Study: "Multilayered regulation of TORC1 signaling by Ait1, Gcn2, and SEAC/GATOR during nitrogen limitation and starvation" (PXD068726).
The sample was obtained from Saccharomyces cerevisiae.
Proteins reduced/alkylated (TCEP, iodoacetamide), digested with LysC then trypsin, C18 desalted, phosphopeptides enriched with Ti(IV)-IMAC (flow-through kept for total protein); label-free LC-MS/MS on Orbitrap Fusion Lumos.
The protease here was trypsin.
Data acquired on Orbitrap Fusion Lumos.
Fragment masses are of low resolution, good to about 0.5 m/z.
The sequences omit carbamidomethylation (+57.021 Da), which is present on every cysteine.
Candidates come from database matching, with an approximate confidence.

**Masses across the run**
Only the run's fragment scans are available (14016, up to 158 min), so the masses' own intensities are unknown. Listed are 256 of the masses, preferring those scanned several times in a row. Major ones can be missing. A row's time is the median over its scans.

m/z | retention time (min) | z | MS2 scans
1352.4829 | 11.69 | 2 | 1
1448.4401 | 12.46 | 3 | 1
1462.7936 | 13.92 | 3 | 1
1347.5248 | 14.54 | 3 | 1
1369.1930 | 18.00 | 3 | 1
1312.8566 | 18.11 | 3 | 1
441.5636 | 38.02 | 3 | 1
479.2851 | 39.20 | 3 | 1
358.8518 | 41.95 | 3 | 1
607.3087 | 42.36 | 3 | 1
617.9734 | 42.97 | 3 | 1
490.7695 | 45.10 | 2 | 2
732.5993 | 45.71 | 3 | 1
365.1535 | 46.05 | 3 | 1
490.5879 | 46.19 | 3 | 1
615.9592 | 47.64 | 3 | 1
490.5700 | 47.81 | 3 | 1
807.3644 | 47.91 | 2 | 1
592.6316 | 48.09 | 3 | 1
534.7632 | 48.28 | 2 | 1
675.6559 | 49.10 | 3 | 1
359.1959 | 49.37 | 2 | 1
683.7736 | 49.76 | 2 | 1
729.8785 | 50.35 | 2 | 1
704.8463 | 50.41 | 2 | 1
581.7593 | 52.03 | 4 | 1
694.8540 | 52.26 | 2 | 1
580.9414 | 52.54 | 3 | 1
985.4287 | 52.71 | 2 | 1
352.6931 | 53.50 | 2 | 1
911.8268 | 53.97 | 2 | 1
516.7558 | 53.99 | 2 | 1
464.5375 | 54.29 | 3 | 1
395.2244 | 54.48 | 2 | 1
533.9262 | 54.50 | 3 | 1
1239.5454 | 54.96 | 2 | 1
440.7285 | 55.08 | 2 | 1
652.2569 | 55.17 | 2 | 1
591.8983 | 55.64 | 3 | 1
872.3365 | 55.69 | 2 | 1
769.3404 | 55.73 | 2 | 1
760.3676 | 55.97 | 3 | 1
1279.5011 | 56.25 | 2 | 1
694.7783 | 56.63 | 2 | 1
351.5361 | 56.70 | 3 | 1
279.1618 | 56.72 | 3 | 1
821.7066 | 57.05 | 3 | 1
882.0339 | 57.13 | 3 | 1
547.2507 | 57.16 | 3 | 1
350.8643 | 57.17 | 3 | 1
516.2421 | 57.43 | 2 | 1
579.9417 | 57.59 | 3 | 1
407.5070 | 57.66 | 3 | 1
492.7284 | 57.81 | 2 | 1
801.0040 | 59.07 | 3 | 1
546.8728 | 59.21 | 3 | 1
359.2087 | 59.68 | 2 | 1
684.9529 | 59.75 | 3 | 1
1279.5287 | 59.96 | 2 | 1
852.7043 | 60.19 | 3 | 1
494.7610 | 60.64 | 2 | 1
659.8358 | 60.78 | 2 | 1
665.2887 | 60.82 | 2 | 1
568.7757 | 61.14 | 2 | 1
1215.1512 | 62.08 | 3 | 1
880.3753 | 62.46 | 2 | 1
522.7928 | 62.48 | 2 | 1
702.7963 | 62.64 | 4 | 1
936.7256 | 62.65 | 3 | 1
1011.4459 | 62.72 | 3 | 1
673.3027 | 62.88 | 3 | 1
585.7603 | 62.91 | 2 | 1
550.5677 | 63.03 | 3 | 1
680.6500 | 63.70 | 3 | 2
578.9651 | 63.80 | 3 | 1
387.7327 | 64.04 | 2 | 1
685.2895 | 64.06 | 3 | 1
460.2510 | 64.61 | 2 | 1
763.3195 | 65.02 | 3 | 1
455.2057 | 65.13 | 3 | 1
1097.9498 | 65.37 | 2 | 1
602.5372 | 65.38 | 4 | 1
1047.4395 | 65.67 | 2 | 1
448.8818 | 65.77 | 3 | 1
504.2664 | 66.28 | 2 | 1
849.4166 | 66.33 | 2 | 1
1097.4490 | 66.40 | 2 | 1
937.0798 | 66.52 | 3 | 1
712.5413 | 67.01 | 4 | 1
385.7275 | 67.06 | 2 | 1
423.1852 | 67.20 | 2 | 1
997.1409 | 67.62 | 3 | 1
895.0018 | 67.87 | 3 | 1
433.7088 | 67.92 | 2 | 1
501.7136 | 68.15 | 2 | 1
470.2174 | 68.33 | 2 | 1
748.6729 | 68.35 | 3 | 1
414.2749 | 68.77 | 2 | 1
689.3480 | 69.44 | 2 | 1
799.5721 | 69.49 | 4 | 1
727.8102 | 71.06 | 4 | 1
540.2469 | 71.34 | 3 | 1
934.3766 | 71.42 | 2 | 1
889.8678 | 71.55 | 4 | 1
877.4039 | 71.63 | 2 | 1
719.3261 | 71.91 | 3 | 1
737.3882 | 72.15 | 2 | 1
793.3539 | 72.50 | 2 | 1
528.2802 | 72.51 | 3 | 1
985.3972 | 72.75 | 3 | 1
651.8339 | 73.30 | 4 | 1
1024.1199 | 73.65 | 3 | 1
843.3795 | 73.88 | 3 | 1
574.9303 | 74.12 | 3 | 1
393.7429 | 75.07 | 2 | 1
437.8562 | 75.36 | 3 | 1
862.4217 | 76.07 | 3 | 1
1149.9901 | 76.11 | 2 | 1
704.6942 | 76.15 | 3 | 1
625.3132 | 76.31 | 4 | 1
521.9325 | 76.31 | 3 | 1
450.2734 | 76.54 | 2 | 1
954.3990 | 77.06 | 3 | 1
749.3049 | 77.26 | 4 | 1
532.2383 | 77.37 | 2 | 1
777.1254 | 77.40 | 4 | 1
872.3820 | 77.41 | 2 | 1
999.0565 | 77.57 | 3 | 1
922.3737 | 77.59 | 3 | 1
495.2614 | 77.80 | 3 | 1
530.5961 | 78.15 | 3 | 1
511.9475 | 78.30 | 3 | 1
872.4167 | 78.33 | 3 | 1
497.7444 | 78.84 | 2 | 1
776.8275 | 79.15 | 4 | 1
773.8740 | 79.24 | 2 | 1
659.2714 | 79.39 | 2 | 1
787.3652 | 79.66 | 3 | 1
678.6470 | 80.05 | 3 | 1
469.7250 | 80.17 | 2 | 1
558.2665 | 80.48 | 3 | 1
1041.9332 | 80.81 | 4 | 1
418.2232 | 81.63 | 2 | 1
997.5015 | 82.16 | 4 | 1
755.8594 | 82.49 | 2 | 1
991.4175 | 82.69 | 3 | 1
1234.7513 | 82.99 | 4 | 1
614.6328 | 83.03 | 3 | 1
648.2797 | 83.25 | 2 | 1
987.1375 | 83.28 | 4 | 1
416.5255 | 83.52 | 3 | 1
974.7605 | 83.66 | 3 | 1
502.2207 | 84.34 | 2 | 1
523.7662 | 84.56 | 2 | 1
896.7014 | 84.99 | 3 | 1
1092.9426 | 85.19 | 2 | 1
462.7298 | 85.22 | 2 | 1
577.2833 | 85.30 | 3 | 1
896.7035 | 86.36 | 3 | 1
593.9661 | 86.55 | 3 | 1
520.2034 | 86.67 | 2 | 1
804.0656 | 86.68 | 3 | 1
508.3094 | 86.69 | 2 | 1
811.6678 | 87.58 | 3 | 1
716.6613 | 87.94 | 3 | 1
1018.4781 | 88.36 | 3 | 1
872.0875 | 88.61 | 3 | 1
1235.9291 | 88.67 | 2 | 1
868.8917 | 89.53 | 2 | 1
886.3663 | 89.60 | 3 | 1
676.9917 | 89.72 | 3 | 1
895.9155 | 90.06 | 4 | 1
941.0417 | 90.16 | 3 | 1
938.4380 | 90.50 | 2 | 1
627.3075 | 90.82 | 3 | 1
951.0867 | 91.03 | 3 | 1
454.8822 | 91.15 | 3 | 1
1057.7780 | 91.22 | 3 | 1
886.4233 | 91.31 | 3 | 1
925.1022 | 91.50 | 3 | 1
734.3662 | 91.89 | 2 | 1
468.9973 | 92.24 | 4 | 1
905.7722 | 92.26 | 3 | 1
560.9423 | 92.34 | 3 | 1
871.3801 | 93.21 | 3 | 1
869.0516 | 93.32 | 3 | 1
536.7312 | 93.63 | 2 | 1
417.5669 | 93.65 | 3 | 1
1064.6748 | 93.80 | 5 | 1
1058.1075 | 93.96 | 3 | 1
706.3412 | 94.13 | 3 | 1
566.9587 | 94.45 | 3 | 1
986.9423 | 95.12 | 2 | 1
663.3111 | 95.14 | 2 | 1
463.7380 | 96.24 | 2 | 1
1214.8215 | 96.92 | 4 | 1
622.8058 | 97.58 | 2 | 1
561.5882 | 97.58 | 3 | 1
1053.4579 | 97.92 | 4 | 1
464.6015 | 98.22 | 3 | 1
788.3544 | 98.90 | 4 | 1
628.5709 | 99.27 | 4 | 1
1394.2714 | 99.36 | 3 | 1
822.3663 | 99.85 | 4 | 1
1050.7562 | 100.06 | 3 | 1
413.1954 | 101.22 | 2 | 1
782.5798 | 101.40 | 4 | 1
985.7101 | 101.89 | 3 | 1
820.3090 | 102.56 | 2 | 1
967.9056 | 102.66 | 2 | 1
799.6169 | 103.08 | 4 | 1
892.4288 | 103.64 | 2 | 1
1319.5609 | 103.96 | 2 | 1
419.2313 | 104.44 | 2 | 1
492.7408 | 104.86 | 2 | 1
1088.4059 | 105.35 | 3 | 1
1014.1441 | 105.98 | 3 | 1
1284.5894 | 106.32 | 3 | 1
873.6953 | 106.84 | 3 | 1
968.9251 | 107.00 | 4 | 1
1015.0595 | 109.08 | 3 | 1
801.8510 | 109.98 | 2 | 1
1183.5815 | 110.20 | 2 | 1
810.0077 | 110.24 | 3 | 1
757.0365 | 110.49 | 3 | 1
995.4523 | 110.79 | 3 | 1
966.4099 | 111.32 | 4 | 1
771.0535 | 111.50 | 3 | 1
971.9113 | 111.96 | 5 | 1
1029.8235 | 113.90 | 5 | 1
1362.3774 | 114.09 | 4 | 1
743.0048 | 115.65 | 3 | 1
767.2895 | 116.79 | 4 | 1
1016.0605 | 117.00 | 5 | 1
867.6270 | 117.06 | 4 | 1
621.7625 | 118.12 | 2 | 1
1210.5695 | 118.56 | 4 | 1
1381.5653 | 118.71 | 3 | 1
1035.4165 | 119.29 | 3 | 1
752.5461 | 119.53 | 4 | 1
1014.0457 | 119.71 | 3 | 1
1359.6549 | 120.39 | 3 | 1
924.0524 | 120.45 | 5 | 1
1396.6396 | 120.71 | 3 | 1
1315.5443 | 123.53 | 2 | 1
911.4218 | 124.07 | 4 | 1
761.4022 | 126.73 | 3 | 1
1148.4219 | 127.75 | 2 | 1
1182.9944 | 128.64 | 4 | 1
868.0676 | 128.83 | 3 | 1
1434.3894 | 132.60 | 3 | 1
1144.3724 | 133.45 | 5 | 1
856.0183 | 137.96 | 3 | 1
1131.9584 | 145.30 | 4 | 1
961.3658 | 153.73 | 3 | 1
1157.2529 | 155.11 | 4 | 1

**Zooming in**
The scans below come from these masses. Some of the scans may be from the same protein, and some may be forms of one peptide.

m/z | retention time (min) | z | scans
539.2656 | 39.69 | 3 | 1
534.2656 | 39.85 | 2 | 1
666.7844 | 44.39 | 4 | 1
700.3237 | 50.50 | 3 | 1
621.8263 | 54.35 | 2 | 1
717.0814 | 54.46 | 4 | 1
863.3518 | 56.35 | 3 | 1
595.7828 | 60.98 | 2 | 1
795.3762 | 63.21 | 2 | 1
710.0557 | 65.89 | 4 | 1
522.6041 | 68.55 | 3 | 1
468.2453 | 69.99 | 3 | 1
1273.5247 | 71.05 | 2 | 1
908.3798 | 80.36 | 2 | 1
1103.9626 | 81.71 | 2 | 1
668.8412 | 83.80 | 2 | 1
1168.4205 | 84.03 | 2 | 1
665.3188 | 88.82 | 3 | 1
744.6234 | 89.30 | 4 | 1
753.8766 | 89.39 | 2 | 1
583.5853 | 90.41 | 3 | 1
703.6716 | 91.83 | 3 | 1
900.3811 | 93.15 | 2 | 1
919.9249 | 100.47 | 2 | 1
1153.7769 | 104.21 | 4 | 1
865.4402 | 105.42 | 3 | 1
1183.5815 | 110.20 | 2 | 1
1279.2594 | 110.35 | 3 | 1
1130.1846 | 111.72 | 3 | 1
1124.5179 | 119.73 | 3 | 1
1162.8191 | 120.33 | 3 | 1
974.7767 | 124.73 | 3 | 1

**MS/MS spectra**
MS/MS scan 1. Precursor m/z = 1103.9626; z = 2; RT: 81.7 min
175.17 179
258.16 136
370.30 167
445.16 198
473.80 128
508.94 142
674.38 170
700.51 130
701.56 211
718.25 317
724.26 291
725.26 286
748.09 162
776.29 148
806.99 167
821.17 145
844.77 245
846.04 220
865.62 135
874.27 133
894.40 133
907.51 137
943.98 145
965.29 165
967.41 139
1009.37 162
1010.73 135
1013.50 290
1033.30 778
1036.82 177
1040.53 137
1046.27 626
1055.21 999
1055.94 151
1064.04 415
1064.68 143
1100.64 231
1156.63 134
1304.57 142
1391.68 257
Ranked matches:
1) RTS(ph)YIDQYSSSDSNFNSR: 0.60
2) RT(ph)SYIDQYSSSDSNFNSR: 0.25
Protein: BEM1-interacting protein 2 (BOI2, P39969)
Assigned peaks for the first candidate: 175.17: y1, 258.16: b2, 701.56: b5, 718.25: b6-98, 724.26: y6, 1009.37: b8-98, 1013.50: y9, 1055.21: precursor-98(2+), 1100.64: y10, 1391.68: y12

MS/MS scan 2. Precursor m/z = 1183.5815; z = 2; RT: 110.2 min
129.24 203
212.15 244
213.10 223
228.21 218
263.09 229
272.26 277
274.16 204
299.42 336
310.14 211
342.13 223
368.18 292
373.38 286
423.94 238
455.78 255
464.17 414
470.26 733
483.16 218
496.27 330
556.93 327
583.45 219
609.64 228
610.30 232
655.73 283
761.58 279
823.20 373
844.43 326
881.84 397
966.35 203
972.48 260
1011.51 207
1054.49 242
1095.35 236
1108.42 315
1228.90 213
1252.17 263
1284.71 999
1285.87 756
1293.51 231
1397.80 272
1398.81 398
Ranked matches:
1) KTS(ph)QSLEDLPSQQNFIPTPR: 0.40
2) KTSQS(ph)LEDLPSQQNFIPTPR: 0.35
3) KT(ph)SQSLEDLPSQQNFIPTPR: 0.15
Protein: BEM1-interacting protein 2 (BOI2, P39969)
Assigned peaks for the first candidate: 212.15: b2-18, 272.26: y2, 299.42: b3-98, 373.38: y3, 470.26: y4, 583.45: y5, 844.43: y7, 972.48: y8, 1054.49: a9, 1284.71: y11, 1285.87: y11 13C, 1397.80: y12

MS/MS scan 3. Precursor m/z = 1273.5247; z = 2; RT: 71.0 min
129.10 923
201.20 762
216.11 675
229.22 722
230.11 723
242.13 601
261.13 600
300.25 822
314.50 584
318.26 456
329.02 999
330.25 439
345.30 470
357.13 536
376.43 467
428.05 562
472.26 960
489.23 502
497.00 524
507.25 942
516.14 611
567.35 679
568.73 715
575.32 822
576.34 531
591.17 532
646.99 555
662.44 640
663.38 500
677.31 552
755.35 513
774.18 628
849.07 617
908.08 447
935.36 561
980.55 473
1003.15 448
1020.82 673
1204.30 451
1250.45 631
Ranked matches:
1) ADIQSSTFTNDDDDDNNTSNNNK selected as M+1: 0.90
Protein: Phosphate system positive regulatory protein PHO81 (PHO81, P17442)
Assigned peaks: 129.10: y1-18, 261.13: y2, 300.25: b3, 357.13: y3-18, 428.05: b4, 489.23: y4, 677.31: y6, 1250.45: y11

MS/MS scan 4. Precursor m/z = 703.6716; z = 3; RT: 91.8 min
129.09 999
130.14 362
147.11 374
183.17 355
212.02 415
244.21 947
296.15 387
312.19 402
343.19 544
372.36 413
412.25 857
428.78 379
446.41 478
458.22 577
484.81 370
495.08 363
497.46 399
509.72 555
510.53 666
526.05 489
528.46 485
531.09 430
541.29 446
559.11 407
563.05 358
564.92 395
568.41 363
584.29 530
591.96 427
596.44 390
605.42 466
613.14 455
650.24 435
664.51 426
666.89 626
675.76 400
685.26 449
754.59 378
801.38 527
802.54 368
Ranked matches:
1) RWS(ph)PFHENESVTTPITK: 0.90
Protein: Mitosis inhibitor protein kinase SWE1 (SWE1, P32944)
Assigned peaks: 129.09: a1 or y1-18, 147.11: y1, 343.19: b2, 458.22: y4, 559.11: y5, 675.76: b10(2+)

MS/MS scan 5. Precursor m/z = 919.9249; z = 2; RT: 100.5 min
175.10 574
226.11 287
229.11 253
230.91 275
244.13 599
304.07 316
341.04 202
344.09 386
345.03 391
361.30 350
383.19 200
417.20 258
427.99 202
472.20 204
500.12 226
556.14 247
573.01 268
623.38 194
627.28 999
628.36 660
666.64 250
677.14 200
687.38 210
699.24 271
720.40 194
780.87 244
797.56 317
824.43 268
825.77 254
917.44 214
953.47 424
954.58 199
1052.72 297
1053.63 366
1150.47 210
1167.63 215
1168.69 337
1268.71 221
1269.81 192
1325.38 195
Ranked matches:
1) LDDQTDVEQS(ph)PLLER selected as M+1: 0.99
Protein: Probable transporter MCH1 (MCH1, Q07376)
Assigned peaks: 175.10: y1, 229.11: b2, 304.07: y2, 344.09: b3, 417.20: y3, 472.20: b4, 556.14: b5-17, 627.28: y5, 824.43: y7-98, 953.47: y8-98, 954.58: y8-98 13C, 1150.47: y9, 1167.63: y10-98, 1268.71: y11-98, 1269.81: y11-98 13C

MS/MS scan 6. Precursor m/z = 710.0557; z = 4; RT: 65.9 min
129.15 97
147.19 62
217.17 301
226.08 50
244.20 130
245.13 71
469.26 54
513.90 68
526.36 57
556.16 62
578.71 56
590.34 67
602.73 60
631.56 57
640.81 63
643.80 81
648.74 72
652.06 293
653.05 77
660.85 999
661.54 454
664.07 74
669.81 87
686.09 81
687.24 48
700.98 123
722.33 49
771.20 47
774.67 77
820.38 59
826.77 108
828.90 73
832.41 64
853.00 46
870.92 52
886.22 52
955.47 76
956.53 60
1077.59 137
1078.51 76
Ranked matches:
1) MLETDHSRNDNLDDKS(ph)TVCYSEK: 0.50
2) MLETDHSRNDNLDDKST(ph)VCYSEK: 0.25
3) MLETDHSRNDNLDDKSTVCYS(ph)EK: 0.05
Protein: Siderophore iron transporter ENB1 (ENB1, Q08299), if the peptide is right
Assigned peaks for the first candidate: 129.15: y1-18, 147.19: y1, 217.17: a2, 526.36: y4, 590.34: b5, 886.22: y7, 955.47: y8-98

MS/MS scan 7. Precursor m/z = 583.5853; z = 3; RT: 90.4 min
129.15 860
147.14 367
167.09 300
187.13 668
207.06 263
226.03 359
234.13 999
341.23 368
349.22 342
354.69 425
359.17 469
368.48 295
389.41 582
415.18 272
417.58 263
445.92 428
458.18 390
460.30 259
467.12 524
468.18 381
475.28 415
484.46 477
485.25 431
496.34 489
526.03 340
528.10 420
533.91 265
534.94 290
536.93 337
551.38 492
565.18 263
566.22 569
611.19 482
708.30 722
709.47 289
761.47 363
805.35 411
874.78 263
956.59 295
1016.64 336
Ranked matches:
1) DKDVSDTLS(ph)PDFDSK: 0.95
Protein: BEM1-interacting protein 2 (BOI2, P39969)
Assigned peaks: 129.15: y1-18, 147.14: y1, 234.13: y2, 349.22: y3, 354.69: y6(2+), 359.17: b3, 445.92: y8-98(2+), 458.18: b4, 496.34: y4, 551.38: precursor-98(3+), 611.19: y5, 708.30: y6, 761.47: b7

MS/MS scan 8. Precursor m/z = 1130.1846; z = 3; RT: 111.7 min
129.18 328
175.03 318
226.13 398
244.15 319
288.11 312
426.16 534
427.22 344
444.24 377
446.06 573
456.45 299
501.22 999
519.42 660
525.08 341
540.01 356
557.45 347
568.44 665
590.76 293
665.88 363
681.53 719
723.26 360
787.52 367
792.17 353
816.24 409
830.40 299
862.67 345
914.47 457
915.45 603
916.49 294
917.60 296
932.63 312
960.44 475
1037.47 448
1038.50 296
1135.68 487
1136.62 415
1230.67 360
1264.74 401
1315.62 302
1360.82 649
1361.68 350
Ranked matches:
1) FGASEASS(ph)PYGQSM(ox)LDMTAPQPTSHIVPTQR selected as M+1: 0.20
2) FGASEASSPYGQSM(ox)LDMT(ph)APQPTSHIVPTQR selected as M+1: 0.10
3) FGASEASSPYGQS(ph)M(ox)LDMTAPQPTSHIVPTQR selected as M+1: 0.10
4) FGAS(ph)EASSPYGQSMLDM(ox)TAPQPTSHIVPTQR selected as M+1: 0.05
Protein: SED5-binding protein 3 (SFB3, P38810), if the peptide is right
Assigned peaks for the first candidate: 175.03: y1, 501.22: y4, 862.67: b16(2+), 914.47: b9, 1135.68: y10, 1136.62: y10 13C, 1360.82: y12, 1361.68: y12 13C

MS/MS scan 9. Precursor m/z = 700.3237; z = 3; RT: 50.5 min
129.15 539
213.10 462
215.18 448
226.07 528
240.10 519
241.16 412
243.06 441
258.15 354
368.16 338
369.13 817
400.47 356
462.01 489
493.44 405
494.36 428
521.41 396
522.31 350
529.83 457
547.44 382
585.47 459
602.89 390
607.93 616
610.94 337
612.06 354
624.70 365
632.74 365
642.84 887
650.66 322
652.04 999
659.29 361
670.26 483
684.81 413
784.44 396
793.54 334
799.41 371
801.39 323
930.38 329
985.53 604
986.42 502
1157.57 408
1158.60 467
Ranked matches:
1) EEQQNNQATAGEHDASITR: 0.60
Protein: Serine/threonine-protein kinase YPK1 (YPK1, P12688), if the peptide is right
Assigned peaks: 493.44: y9(2+), 547.44: y5, 650.66: b12(2+), 799.41: y7, 985.53: y9 or y18(2+), 1157.57: y11

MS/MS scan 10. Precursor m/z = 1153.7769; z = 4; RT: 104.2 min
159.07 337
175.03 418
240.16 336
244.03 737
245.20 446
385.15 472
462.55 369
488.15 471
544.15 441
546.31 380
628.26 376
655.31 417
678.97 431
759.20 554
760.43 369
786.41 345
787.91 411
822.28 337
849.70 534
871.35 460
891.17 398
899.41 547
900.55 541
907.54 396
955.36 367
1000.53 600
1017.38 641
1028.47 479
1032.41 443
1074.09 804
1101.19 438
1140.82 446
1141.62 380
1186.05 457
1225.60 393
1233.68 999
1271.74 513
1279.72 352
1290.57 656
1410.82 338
Ranked matches:
1) LREQQMLENEEDEDQFLWDQQQLQQQQHDNNQGQADR: 0.90
Protein: BEM1-interacting protein 2 (BOI2, P39969)
Assigned peaks: 159.07: imm W, 175.03: y1, 546.31: y5, 655.31: b5, 786.41: b6, 899.41: b7, 1017.38: y9, 1028.47: b8

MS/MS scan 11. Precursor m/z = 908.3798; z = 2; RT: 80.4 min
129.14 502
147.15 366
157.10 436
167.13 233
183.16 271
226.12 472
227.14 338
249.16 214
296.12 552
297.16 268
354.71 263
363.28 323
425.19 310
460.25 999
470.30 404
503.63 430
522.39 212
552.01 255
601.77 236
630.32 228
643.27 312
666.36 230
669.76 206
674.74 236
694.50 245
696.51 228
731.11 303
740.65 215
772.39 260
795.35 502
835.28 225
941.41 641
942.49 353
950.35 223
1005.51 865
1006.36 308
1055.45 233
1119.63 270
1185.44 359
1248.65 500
Ranked matches:
1) SSS(ph)PEENPITSM(ox)PSEK: 0.65
2) SS(ph)SPEENPITSM(ox)PSEK: 0.20
3) S(ph)SSPEENPITSM(ox)PSEK: 0.15
Protein: BEM1-interacting protein 2 (BOI2, P39969)
Assigned peaks for the first candidate: 129.14: y1-18, 147.15: y1 or a2, 157.10: b2-18, 363.28: y3, 460.25: y4, 470.30: b5-98, 503.63: y9(2+), 694.50: y6, 772.39: y14-98(2+), 795.35: y7, 1005.51: y9, 1006.36: y9 13C, 1119.63: y10, 1248.65: y11

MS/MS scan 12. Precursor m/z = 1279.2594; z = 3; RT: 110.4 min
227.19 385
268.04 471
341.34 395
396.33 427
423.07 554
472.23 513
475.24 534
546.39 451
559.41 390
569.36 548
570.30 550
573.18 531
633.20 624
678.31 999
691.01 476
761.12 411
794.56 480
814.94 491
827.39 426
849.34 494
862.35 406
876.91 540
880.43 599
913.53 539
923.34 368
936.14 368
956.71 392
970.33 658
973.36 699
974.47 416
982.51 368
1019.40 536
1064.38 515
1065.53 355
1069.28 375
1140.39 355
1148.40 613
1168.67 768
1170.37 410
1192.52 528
Ranked matches:
1) RPLSDTPISSNWNSPGITEENTPSDS(ph)PENSATNLK: 0.40
2) RPLSDTPISSNWNS(ph)PGITEENTPSDSPENSATNLK: 0.25
3) RPLSDTPISSNWNSPGITEENT(ph)PSDSPENSATNLK: 0.10
4) RPLSDTPISSNWNSPGITEENTPS(ph)DSPENSATNLK: 0.05
Protein: 6-phosphofructo-2-kinase 1 (PFK26, P40433), if the peptide is right
Assigned peaks for the first candidate: 475.24: y4, 546.39: y5, 569.36: b5, 633.20: y6, 880.43: b8, 956.71: y17(2+), 973.36: y9, 974.47: y9 13C, 1064.38: y19(2+), 1140.39: y10, 1148.40: b21(2+), 1168.67: b11

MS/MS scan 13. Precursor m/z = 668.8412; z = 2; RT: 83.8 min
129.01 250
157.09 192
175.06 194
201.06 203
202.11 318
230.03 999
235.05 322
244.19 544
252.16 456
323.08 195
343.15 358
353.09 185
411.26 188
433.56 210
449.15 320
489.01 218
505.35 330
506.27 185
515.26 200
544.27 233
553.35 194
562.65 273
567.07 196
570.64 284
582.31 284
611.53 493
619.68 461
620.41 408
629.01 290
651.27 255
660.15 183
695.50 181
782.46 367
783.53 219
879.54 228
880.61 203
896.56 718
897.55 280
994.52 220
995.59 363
Ranked matches:
1) NDINSILRS(ph)PK: 0.99
Protein: Nuclear rim protein 1 (NUR1, Q12066)
Assigned peaks: 202.11: a2, 230.03: b2, 244.19: y2, 343.15: b3, 411.26: y3, 505.35: y9-98(2+), 544.27: b5, 582.31: y5-98, 619.68: precursor-98(2+), 660.15: precursor-18(2+), 695.50: y6-98, 782.46: y7-98, 783.53: y7-98 13C, 896.56: y8-98, 897.55: y8-98 13C, 994.52: y8, 995.59: b9-98

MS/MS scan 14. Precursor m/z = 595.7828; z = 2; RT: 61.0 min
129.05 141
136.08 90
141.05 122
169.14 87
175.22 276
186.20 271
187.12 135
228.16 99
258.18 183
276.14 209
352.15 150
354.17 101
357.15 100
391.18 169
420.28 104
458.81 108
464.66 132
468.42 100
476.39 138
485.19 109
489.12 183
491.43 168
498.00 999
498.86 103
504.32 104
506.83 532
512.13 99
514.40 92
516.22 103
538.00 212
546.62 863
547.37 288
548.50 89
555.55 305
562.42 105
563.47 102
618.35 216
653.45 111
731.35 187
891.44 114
Ranked matches:
1) ANNCINLDEK: 0.99
Protein: Inositol-3-phosphate synthase (INO1, P11986)
Assigned peaks: 129.05: y1-18, 169.14: b2-17, 186.20: b2, 258.18: y2-18, 276.14: y2, 391.18: y3, 504.32: y4, 618.35: y5, 731.35: y6, 891.44: y7

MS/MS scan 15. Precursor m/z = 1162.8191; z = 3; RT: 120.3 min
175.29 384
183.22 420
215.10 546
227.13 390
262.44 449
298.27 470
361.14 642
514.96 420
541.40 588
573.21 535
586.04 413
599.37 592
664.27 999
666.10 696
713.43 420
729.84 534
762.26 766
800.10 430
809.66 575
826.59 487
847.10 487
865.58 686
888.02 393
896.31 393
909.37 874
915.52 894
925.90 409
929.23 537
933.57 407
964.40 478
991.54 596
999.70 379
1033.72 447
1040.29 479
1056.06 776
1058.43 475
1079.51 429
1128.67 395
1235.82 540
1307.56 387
Ranked matches:
1) IAHTEFDDELFTEDDGY(ph)NSQDSDTTSLNAR: 0.45
2) IAHTEFDDELFTEDDGYNS(ph)QDSDTTSLNAR: 0.25
3) IAHTEFDDELFT(ph)EDDGYNSQDSDTTSLNAR: 0.15
Protein: Vacuolar protein sorting-associated protein 17 (VPS17, P32913)
Assigned peaks for the first candidate: 762.26: y7, 929.23: b8, 964.40: y9, 1040.29: b17(2+) or b9-18, 1058.43: b9, 1079.51: y10

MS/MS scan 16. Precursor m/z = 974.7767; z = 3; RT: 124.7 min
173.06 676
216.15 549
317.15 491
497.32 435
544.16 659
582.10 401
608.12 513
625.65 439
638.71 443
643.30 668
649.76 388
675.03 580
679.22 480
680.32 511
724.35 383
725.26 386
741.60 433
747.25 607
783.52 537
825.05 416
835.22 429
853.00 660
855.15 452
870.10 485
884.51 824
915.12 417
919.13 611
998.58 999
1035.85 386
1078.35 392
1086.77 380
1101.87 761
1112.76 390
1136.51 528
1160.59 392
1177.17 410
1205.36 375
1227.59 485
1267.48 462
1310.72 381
Ranked matches:
1) TVTNVEDLDVAEEVT(ph)DIDHDTVDAAR: 0.40
2) TVT(ph)NVEDLDVAEEVTDIDHDTVDAAR: 0.25
3) T(ph)VTNVEDLDVAEEVTDIDHDTVDAAR: 0.20
Protein: Protein IBD2 (IBD2, P53892)
Assigned peaks for the first candidate: 173.06: a2, 317.15: y3, 747.25: y7, 884.51: y8, 919.13: y16(2+), 1112.76: y10, 1227.59: y11

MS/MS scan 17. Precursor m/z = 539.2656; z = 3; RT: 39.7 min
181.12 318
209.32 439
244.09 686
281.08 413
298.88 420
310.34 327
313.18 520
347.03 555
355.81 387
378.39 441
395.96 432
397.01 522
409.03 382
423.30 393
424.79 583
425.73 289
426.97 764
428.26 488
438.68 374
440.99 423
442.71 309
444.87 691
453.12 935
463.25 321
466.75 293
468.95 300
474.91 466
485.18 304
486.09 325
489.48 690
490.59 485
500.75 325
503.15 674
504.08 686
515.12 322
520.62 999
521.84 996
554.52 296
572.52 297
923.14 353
Ranked matches:
1) HAVSNNNSDTSQTLK: 0.90
Protein: Vacuolar protein sorting-associated protein 17 (VPS17, P32913)
Assigned peaks: 181.12: a2, 397.01: y7(2+), 489.48: y4, 520.62: b10(2+), 554.52: y10(2+)

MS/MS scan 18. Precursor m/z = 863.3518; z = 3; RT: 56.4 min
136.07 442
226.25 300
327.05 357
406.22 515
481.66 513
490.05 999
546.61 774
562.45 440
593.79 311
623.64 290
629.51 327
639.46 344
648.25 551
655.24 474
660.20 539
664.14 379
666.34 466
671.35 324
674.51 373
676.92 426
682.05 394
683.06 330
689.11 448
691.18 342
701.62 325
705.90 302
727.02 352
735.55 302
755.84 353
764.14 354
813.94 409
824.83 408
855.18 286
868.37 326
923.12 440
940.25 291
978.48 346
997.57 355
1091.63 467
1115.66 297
Ranked matches:
1) ISEHRDGNS(ph)LYNEDNDENGSDK: 0.20
2) IS(ph)EHRDGNSLYNEDNDENGSDK: 0.15
3) ISEHRDGNSLY(ph)NEDNDENGSDK: 0.10
Protein: SIT4-associating protein SAP190 (SAP190, P36123), if the peptide is right
Assigned peaks for the first candidate: 136.07: imm Y, 406.22: y4, 623.64: b5, 676.92: b11(2+), 764.14: y7, 978.48: b9-98

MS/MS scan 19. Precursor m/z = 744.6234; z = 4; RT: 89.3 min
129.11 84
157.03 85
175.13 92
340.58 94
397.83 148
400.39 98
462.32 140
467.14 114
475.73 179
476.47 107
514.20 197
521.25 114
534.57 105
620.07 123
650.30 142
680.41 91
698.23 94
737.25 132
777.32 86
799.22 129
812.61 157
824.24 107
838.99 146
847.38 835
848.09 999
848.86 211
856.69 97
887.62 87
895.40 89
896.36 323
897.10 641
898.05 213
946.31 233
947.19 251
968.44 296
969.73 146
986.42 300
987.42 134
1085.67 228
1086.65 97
Ranked matches:
1) KGTINPSNSSVVPVRVS(ph)YDASSSTSTVR: 0.90
2) KGTINPSNSSVVPVRVSYDAS(ph)SSTSTVR: 0.05
Protein: Serine/threonine-protein kinase YPK1 (YPK1, P12688)
Assigned peaks for the first candidate: 157.03: y1-18, 175.13: y1, 400.39: b4, 462.32: y4, 514.20: b5, 650.30: y6, 680.41: b7-18, 698.23: b7, 737.25: y7, 824.24: y8, 838.99: b24(3+) or y15-18(2+), 848.09: y15(2+), 895.40: y9, 896.36: y16(2+), 946.31: y17(2+) or y18-98(2+), 968.44: b10-18, 986.42: b10, 987.42: b10 13C, 1085.67: b11, 1086.65: b11 13C

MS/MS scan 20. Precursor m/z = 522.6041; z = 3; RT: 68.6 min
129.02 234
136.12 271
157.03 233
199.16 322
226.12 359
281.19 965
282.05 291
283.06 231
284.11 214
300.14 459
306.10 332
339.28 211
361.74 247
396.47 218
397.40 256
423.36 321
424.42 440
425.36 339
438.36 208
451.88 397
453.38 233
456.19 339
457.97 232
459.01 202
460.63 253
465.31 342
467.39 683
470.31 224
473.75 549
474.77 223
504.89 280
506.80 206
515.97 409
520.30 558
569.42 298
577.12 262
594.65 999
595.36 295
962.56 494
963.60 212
Ranked matches:
1) S(ph)PNPQSLARPPPPK: 0.90
Protein: CTD kinase subunit alpha (CTK1, Q03957)
Assigned peaks: 129.02: y1-18, 226.12: y2-18, 281.19: b3-98, 467.39: b9-98(2+) or y13(3+), 515.97: b10-98(2+) or b9(2+), 594.65: y11(2+), 962.56: y9, 963.60: y9 13C

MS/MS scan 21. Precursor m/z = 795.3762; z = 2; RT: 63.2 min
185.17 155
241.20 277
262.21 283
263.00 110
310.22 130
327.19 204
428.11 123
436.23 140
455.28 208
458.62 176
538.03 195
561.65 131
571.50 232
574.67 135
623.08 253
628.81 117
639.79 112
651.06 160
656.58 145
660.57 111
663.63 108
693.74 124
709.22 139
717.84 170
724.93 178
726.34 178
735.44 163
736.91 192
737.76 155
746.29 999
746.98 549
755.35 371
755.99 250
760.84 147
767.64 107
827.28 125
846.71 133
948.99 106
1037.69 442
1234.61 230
Ranked matches:
1) TRS(ph)QPIAYTTESR: 0.95
Protein: Protein ECM3 (ECM3, Q99252)
Assigned peaks: 241.20: b2-17, 262.21: y2, 327.19: b3-98, 455.28: b4-98, 746.29: precursor-98(2+), 827.28: y7, 1037.69: y9, 1234.61: y11-98

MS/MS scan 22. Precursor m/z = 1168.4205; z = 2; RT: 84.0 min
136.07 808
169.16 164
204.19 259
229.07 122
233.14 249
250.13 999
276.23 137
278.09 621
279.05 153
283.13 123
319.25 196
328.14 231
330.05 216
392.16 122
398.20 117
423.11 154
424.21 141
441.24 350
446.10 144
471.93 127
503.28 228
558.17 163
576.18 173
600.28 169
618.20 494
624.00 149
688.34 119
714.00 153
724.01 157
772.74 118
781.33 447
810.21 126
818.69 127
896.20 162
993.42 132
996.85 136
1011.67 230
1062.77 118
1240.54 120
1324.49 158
Ranked matches:
1) NYYNNVETNDDDYDS(ph)DDGK: 0.99
Protein: SIT4-associating protein SAP190 (SAP190, P36123)
Assigned peaks: 136.07: imm Y, 204.19: y2, 250.13: a2, 278.09: b2, 319.25: y3, 423.11: b3-18, 441.24: b3, 503.28: y5-98, 618.20: y6-98, 781.33: y7-98, 896.20: y8-98, 1240.54: y11-98, 1324.49: b11-18

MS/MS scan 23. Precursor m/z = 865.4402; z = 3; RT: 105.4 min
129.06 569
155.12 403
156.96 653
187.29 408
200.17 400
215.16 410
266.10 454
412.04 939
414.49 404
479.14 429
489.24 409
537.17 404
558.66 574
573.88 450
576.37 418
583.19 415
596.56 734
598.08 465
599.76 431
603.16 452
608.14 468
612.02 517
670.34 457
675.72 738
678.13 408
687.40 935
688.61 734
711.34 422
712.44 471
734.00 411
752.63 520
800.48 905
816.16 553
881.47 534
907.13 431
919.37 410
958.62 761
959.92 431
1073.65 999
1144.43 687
Ranked matches:
1) KSSISS(ph)QGAPSVLQADGTISPNLTR: 0.20
2) KSS(ph)ISSQGAPSVLQADGTISPNLTR: 0.20
3) KSSISSQGAPS(ph)VLQADGTISPNLTR: 0.20
4) KSSIS(ph)SQGAPSVLQADGTISPNLTR: 0.15
Protein: Protein ECM3 (ECM3, Q99252), if the peptide is right
Assigned peaks for the first candidate: 670.34: b6, 687.40: y6, 712.44: b15-98(2+), 800.48: y7, 958.62: y9, 1073.65: y10

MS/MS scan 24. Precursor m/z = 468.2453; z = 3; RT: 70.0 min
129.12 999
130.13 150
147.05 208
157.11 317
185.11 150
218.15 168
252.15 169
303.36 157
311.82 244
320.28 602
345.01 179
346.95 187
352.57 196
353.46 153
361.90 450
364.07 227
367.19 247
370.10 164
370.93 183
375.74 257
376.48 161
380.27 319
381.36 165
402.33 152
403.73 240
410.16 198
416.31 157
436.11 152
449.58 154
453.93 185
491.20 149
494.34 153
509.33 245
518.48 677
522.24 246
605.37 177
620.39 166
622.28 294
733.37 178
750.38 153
Ranked matches:
1) GVIPERAPS(ph)PTAK: 0.98
Protein: Phosducin-like protein 2 (PLP2, Q12017)
Assigned peaks: 129.12: a2 or y1-18, 147.05: y1, 157.11: b2, 218.15: y2, 252.15: b3-18, 303.36: y8(3+), 361.90: b7(2+), 367.19: b4, 376.48: y7(2+), 416.31: y4, 494.34: b9(2+), 518.48: y10-98(2+) or y9(2+)

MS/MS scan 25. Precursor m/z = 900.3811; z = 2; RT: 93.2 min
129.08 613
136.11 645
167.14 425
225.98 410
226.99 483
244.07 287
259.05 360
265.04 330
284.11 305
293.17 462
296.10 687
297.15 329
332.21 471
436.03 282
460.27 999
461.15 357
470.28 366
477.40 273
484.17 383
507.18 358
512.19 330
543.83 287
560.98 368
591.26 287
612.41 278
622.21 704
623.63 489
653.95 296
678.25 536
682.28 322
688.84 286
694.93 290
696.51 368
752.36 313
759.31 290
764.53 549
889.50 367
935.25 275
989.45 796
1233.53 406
Ranked matches:
1) SSS(ph)PEENPITSMPSEK: 0.70
2) S(ph)SSPEENPITSMPSEK: 0.10
3) SS(ph)SPEENPITSMPSEK: 0.10
Protein: BEM1-interacting protein 2 (BOI2, P39969)
Assigned peaks for the first candidate: 129.08: y1-18, 244.07: b3-98, 460.27: y4, 461.15: y4 13C, 470.28: b5-98, 591.26: y5, 678.25: y6, 764.53: y14-98(2+), 989.45: y9

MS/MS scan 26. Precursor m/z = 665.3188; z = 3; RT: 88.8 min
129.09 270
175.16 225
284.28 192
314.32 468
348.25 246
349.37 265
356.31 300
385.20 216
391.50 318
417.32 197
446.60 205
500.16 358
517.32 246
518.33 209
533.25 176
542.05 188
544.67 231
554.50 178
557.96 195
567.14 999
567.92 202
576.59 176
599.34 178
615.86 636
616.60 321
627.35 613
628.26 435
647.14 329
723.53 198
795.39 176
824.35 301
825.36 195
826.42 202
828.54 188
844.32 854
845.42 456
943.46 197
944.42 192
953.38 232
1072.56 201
Ranked matches:
1) RLDDQTDVEQS(ph)PLLER: 0.99
Protein: Probable transporter MCH1 (MCH1, Q07376)
Assigned peaks: 129.09: a1, 175.16: y1, 314.32: y5(2+), 385.20: b3, 417.32: y3, 500.16: b4, 517.32: y8-18(2+), 627.35: y5, 824.35: y7-98, 825.36: y7-98 13C, 826.42: b7-18, 844.32: b7, 845.42: b7 13C, 943.46: b8, 953.38: y8-98, 1072.56: b9

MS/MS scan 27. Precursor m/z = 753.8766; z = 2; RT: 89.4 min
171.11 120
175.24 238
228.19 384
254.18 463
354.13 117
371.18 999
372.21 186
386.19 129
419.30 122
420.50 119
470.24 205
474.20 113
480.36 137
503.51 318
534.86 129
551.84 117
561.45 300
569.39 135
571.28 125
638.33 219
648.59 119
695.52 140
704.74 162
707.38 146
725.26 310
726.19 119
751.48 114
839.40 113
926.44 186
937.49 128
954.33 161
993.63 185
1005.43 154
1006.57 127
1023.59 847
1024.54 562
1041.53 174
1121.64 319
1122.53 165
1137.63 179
Ranked matches:
1) GTINPSNSS(ph)VVPVR: 0.75
2) GTINPSNS(ph)SVVPVR: 0.25
Protein: Serine/threonine-protein kinase YPK1 (YPK1, P12688)
Assigned peaks for the first candidate: 175.24: y1, 254.18: b3-18, 371.18: y3, 372.21: y3 13C, 386.19: b4, 470.24: y4, 561.45: y10(2+), 569.39: y5, 638.33: y6-98, 725.26: y13(2+) or y7-98, 839.40: y8-98, 926.44: y9-98, 937.49: y8, 1023.59: y10-98, 1024.54: y9, 1121.64: y10, 1122.53: y10 13C, 1137.63: y11-98

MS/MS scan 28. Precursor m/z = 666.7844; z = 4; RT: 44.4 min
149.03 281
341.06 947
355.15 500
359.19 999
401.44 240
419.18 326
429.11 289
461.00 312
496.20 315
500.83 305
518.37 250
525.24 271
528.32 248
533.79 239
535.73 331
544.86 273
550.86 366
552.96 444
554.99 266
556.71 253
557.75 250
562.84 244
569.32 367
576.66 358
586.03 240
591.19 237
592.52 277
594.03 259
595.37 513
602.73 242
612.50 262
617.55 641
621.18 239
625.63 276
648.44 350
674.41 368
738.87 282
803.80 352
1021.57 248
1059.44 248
Ranked matches:
1) RKSDDDDDGNDNEEVGNDGPTANSK: 0.90
Protein: Pre-tRNA-processing protein PTA1 (PTA1, Q01329)
Assigned peaks: 359.19: b6(2+), 419.18: y4, 569.32: b15(3+), 586.03: y12-18(2+), 617.55: y6 or b11(2+), 674.41: y7, 738.87: b13(2+), 1059.44: y11

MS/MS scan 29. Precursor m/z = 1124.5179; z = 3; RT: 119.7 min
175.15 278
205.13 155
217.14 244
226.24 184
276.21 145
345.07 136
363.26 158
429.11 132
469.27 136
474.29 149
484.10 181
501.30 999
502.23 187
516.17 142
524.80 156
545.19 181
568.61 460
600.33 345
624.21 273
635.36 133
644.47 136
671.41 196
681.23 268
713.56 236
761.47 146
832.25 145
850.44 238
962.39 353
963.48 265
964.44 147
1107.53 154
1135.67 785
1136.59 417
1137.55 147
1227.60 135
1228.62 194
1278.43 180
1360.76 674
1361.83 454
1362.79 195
Ranked matches:
1) FGASEASS(ph)PYGQSMLDMTAPQPTSHIVPTQR: 0.40
2) FGASEASSPY(ph)GQSMLDMTAPQPTSHIVPTQR: 0.15
3) FGASEASSPYGQS(ph)MLDMTAPQPTSHIVPTQR: 0.15
4) FGASEASSPYGQSMLDMT(ph)APQPTSHIVPTQR: 0.10
Protein: SED5-binding protein 3 (SFB3, P38810), if the peptide is right
Assigned peaks for the first candidate: 175.15: y1, 205.13: b2, 276.21: b3, 363.26: b4, 469.27: y8(2+), 474.29: b5-18, 501.30: y4, 502.23: y4 13C, 545.19: b6-18, 568.61: y10(2+), 600.33: y5, 713.56: y6, 850.44: y7, 1135.67: y10, 1136.59: y10 13C, 1278.43: y23(2+), 1360.76: y12

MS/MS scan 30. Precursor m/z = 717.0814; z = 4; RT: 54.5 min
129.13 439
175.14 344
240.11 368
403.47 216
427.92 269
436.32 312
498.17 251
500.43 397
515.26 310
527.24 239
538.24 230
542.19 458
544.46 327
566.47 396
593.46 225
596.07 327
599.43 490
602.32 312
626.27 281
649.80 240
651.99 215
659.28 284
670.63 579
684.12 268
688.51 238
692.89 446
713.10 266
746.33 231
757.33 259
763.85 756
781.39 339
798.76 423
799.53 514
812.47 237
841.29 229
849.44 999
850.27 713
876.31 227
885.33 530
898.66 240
Ranked matches:
1) KEEQQNNQATAGEHDASITRS(ph)SLDR: 0.30
2) KEEQQNNQATAGEHDASITRSS(ph)LDR: 0.25
3) KEEQQNNQATAGEHDAS(ph)ITRSSLDR: 0.25
4) KEEQQNNQATAGEHDASIT(ph)RSSLDR: 0.15
Protein: Serine/threonine-protein kinase YPK1 (YPK1, P12688)
Assigned peaks for the first candidate: 175.14: y1, 240.11: b2-18, 403.47: y3, 436.32: b7(2+), 498.17: b4-17, 500.43: b8(2+), 515.26: b4, 542.19: y14(3+), 593.46: y10(2+) or y16-18(3+), 599.43: y16(3+), 626.27: b5-17, 692.89: precursor-98(4+), 757.33: b6, 812.47: y14(2+), 841.29: b15(2+), 849.44: y16-98(2+), 876.31: b16(2+), 898.66: y16(2+)

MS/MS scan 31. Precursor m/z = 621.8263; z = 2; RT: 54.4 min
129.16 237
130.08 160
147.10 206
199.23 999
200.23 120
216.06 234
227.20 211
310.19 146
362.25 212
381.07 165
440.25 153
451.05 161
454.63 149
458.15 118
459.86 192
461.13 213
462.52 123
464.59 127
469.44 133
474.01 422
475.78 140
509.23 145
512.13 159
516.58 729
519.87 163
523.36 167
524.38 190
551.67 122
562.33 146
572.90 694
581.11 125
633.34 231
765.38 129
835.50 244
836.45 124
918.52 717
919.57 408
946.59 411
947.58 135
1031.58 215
Ranked matches:
1) IIT(ph)SDATVSKK: 0.50
2) ILT(ph)SDATVSKK: 0.30
3) ILTS(ph)DATVSKK: 0.15
Protein: Protein ECM3 (ECM3, Q99252) (or a close relative)
Assigned peaks for the first candidate: 147.10: y1, 199.23: a2, 227.20: b2, 310.19: b3-98, 362.25: y3, 459.86: y9-98(2+), 509.23: y9(2+), 516.58: y10-98(2+), 562.33: y5, 572.90: precursor-98(2+), 633.34: y6, 835.50: y8, 836.45: y8 13C, 918.52: y9-98, 919.57: y9-98 13C, 1031.58: y10-98

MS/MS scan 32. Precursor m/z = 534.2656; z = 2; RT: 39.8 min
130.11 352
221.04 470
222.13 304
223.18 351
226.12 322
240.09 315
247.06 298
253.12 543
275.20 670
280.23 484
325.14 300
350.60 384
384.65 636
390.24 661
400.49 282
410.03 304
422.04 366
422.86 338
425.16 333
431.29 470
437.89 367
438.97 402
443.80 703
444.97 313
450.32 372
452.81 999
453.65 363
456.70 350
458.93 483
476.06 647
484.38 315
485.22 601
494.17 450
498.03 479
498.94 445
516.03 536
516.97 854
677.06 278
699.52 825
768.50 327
Ranked matches:
1) NSS(ph)PIVDKK: 0.40
2) NS(ph)SPIVDKK: 0.05
Protein: BEM1-interacting protein 2 (BOI2, P39969), if the peptide is right
Assigned peaks for the first candidate: 275.20: y2, 390.24: y3, 485.22: precursor-98(2+), 699.52: y6, 768.50: y7-98

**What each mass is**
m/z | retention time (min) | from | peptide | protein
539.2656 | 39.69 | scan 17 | HAVSNNNSDTSQTLK | VPS17
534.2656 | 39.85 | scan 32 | NSS(ph)PIVDKK (only a guess) | BOI2, if the peptide is right
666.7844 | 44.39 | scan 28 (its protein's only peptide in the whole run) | RKSDDDDDGNDNEEVGNDGPTANSK | PTA1 (rests on one peptide)
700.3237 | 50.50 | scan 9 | EEQQNNQATAGEHDASITR (uncertain) | YPK1, if the peptide is right
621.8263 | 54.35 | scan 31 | IIT(ph)SDATVSKK (site uncertain) | ECM3 (or a close relative)
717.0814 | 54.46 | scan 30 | KEEQQNNQATAGEHDASITRS(ph)SLDR (site uncertain) | YPK1
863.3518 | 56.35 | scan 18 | ISEHRDGNS(ph)LYNEDNDENGSDK (only a guess) | SAP190, if the peptide is right
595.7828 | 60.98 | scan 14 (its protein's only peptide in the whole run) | ANNCINLDEK | INO1 (rests on one peptide)
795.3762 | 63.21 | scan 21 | TRS(ph)QPIAYTTESR | ECM3
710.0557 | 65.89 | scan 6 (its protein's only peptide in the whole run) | MLETDHSRNDNLDDKS(ph)TVCYSEK (only a guess) | ENB1, if the peptide is right (rests on one peptide)
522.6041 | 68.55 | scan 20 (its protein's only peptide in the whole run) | S(ph)PNPQSLARPPPPK | CTK1 (rests on one peptide)
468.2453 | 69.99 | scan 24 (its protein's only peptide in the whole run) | GVIPERAPS(ph)PTAK | PLP2 (rests on one peptide)
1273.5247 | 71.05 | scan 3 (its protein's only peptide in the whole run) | ADIQSSTFTNDDDDDNNTSNNNK selected as M+1 | PHO81 (rests on one peptide)
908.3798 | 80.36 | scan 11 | SSS(ph)PEENPITSM(ox)PSEK (site uncertain) | BOI2
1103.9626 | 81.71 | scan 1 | RTS(ph)YIDQYSSSDSNFNSR (site uncertain) | BOI2
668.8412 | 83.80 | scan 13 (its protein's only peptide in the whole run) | NDINSILRS(ph)PK | NUR1 (rests on one peptide)
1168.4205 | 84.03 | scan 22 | NYYNNVETNDDDYDS(ph)DDGK | SAP190
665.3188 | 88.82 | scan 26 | RLDDQTDVEQS(ph)PLLER | MCH1
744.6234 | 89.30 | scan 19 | KGTINPSNSSVVPVRVS(ph)YDASSSTSTVR (site uncertain) | YPK1
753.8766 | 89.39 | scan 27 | GTINPSNSS(ph)VVPVR (site uncertain) | YPK1
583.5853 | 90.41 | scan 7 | DKDVSDTLS(ph)PDFDSK | BOI2
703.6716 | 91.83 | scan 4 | RWS(ph)PFHENESVTTPITK | SWE1
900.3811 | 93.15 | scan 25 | SSS(ph)PEENPITSMPSEK (site uncertain) | BOI2
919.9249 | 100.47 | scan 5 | LDDQTDVEQS(ph)PLLER selected as M+1 | MCH1
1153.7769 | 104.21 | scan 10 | LREQQMLENEEDEDQFLWDQQQLQQQQHDNNQGQADR | BOI2
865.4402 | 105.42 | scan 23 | KSSISS(ph)QGAPSVLQADGTISPNLTR (only a guess) | ECM3, if the peptide is right
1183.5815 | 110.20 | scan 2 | KTS(ph)QSLEDLPSQQNFIPTPR (site uncertain) | BOI2
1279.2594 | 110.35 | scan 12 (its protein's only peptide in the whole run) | RPLSDTPISSNWNSPGITEENTPSDS(ph)PENSATNLK (only a guess) | PFK26, if the peptide is right (rests on one peptide)
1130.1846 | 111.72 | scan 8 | FGASEASS(ph)PYGQSM(ox)LDMTAPQPTSHIVPTQR selected as M+1 (only a guess) | SFB3, if the peptide is right
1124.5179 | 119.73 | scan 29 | FGASEASS(ph)PYGQSMLDMTAPQPTSHIVPTQR (only a guess) | SFB3, if the peptide is right
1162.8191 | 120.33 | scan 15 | IAHTEFDDELFTEDDGY(ph)NSQDSDTTSLNAR (site uncertain) | VPS17
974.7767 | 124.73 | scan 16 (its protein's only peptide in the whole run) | TVTNVEDLDVAEEVT(ph)DIDHDTVDAAR (site uncertain) | IBD2 (rests on one peptide)

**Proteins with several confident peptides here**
- Scans 1, 2, 7, 10, 11 and 25: 5 peptides of BEM1-interacting protein 2 (BOI2, P39969). These scans cover residues 20-34, 371-390, 487-504, 665-680 and 922-958 of its 1040 residues. Scan 32 may belong here too.
- Scans 5 and 26: 2 peptides of Probable transporter MCH1 (MCH1, Q07376). These scans cover residues 245-260 of its 486 residues.
- Scans 15 and 17: 2 peptides of Vacuolar protein sorting-associated protein 17 (VPS17, P32913). These scans cover residues 478-492 and 511-540 of its 551 residues.
- Scans 19, 27 and 30: 3 peptides of Serine/threonine-protein kinase YPK1 (YPK1, P12688). These scans cover residues 30-82 of its 680 residues. Scan 9 may belong here too.
- Scans 21 and 31: 2 peptides of Protein ECM3 (ECM3, Q99252). These scans cover residues 289-301 and 387-397 of its 613 residues. 1 of the peptides could also come from a close relative. Scan 23 may belong here too.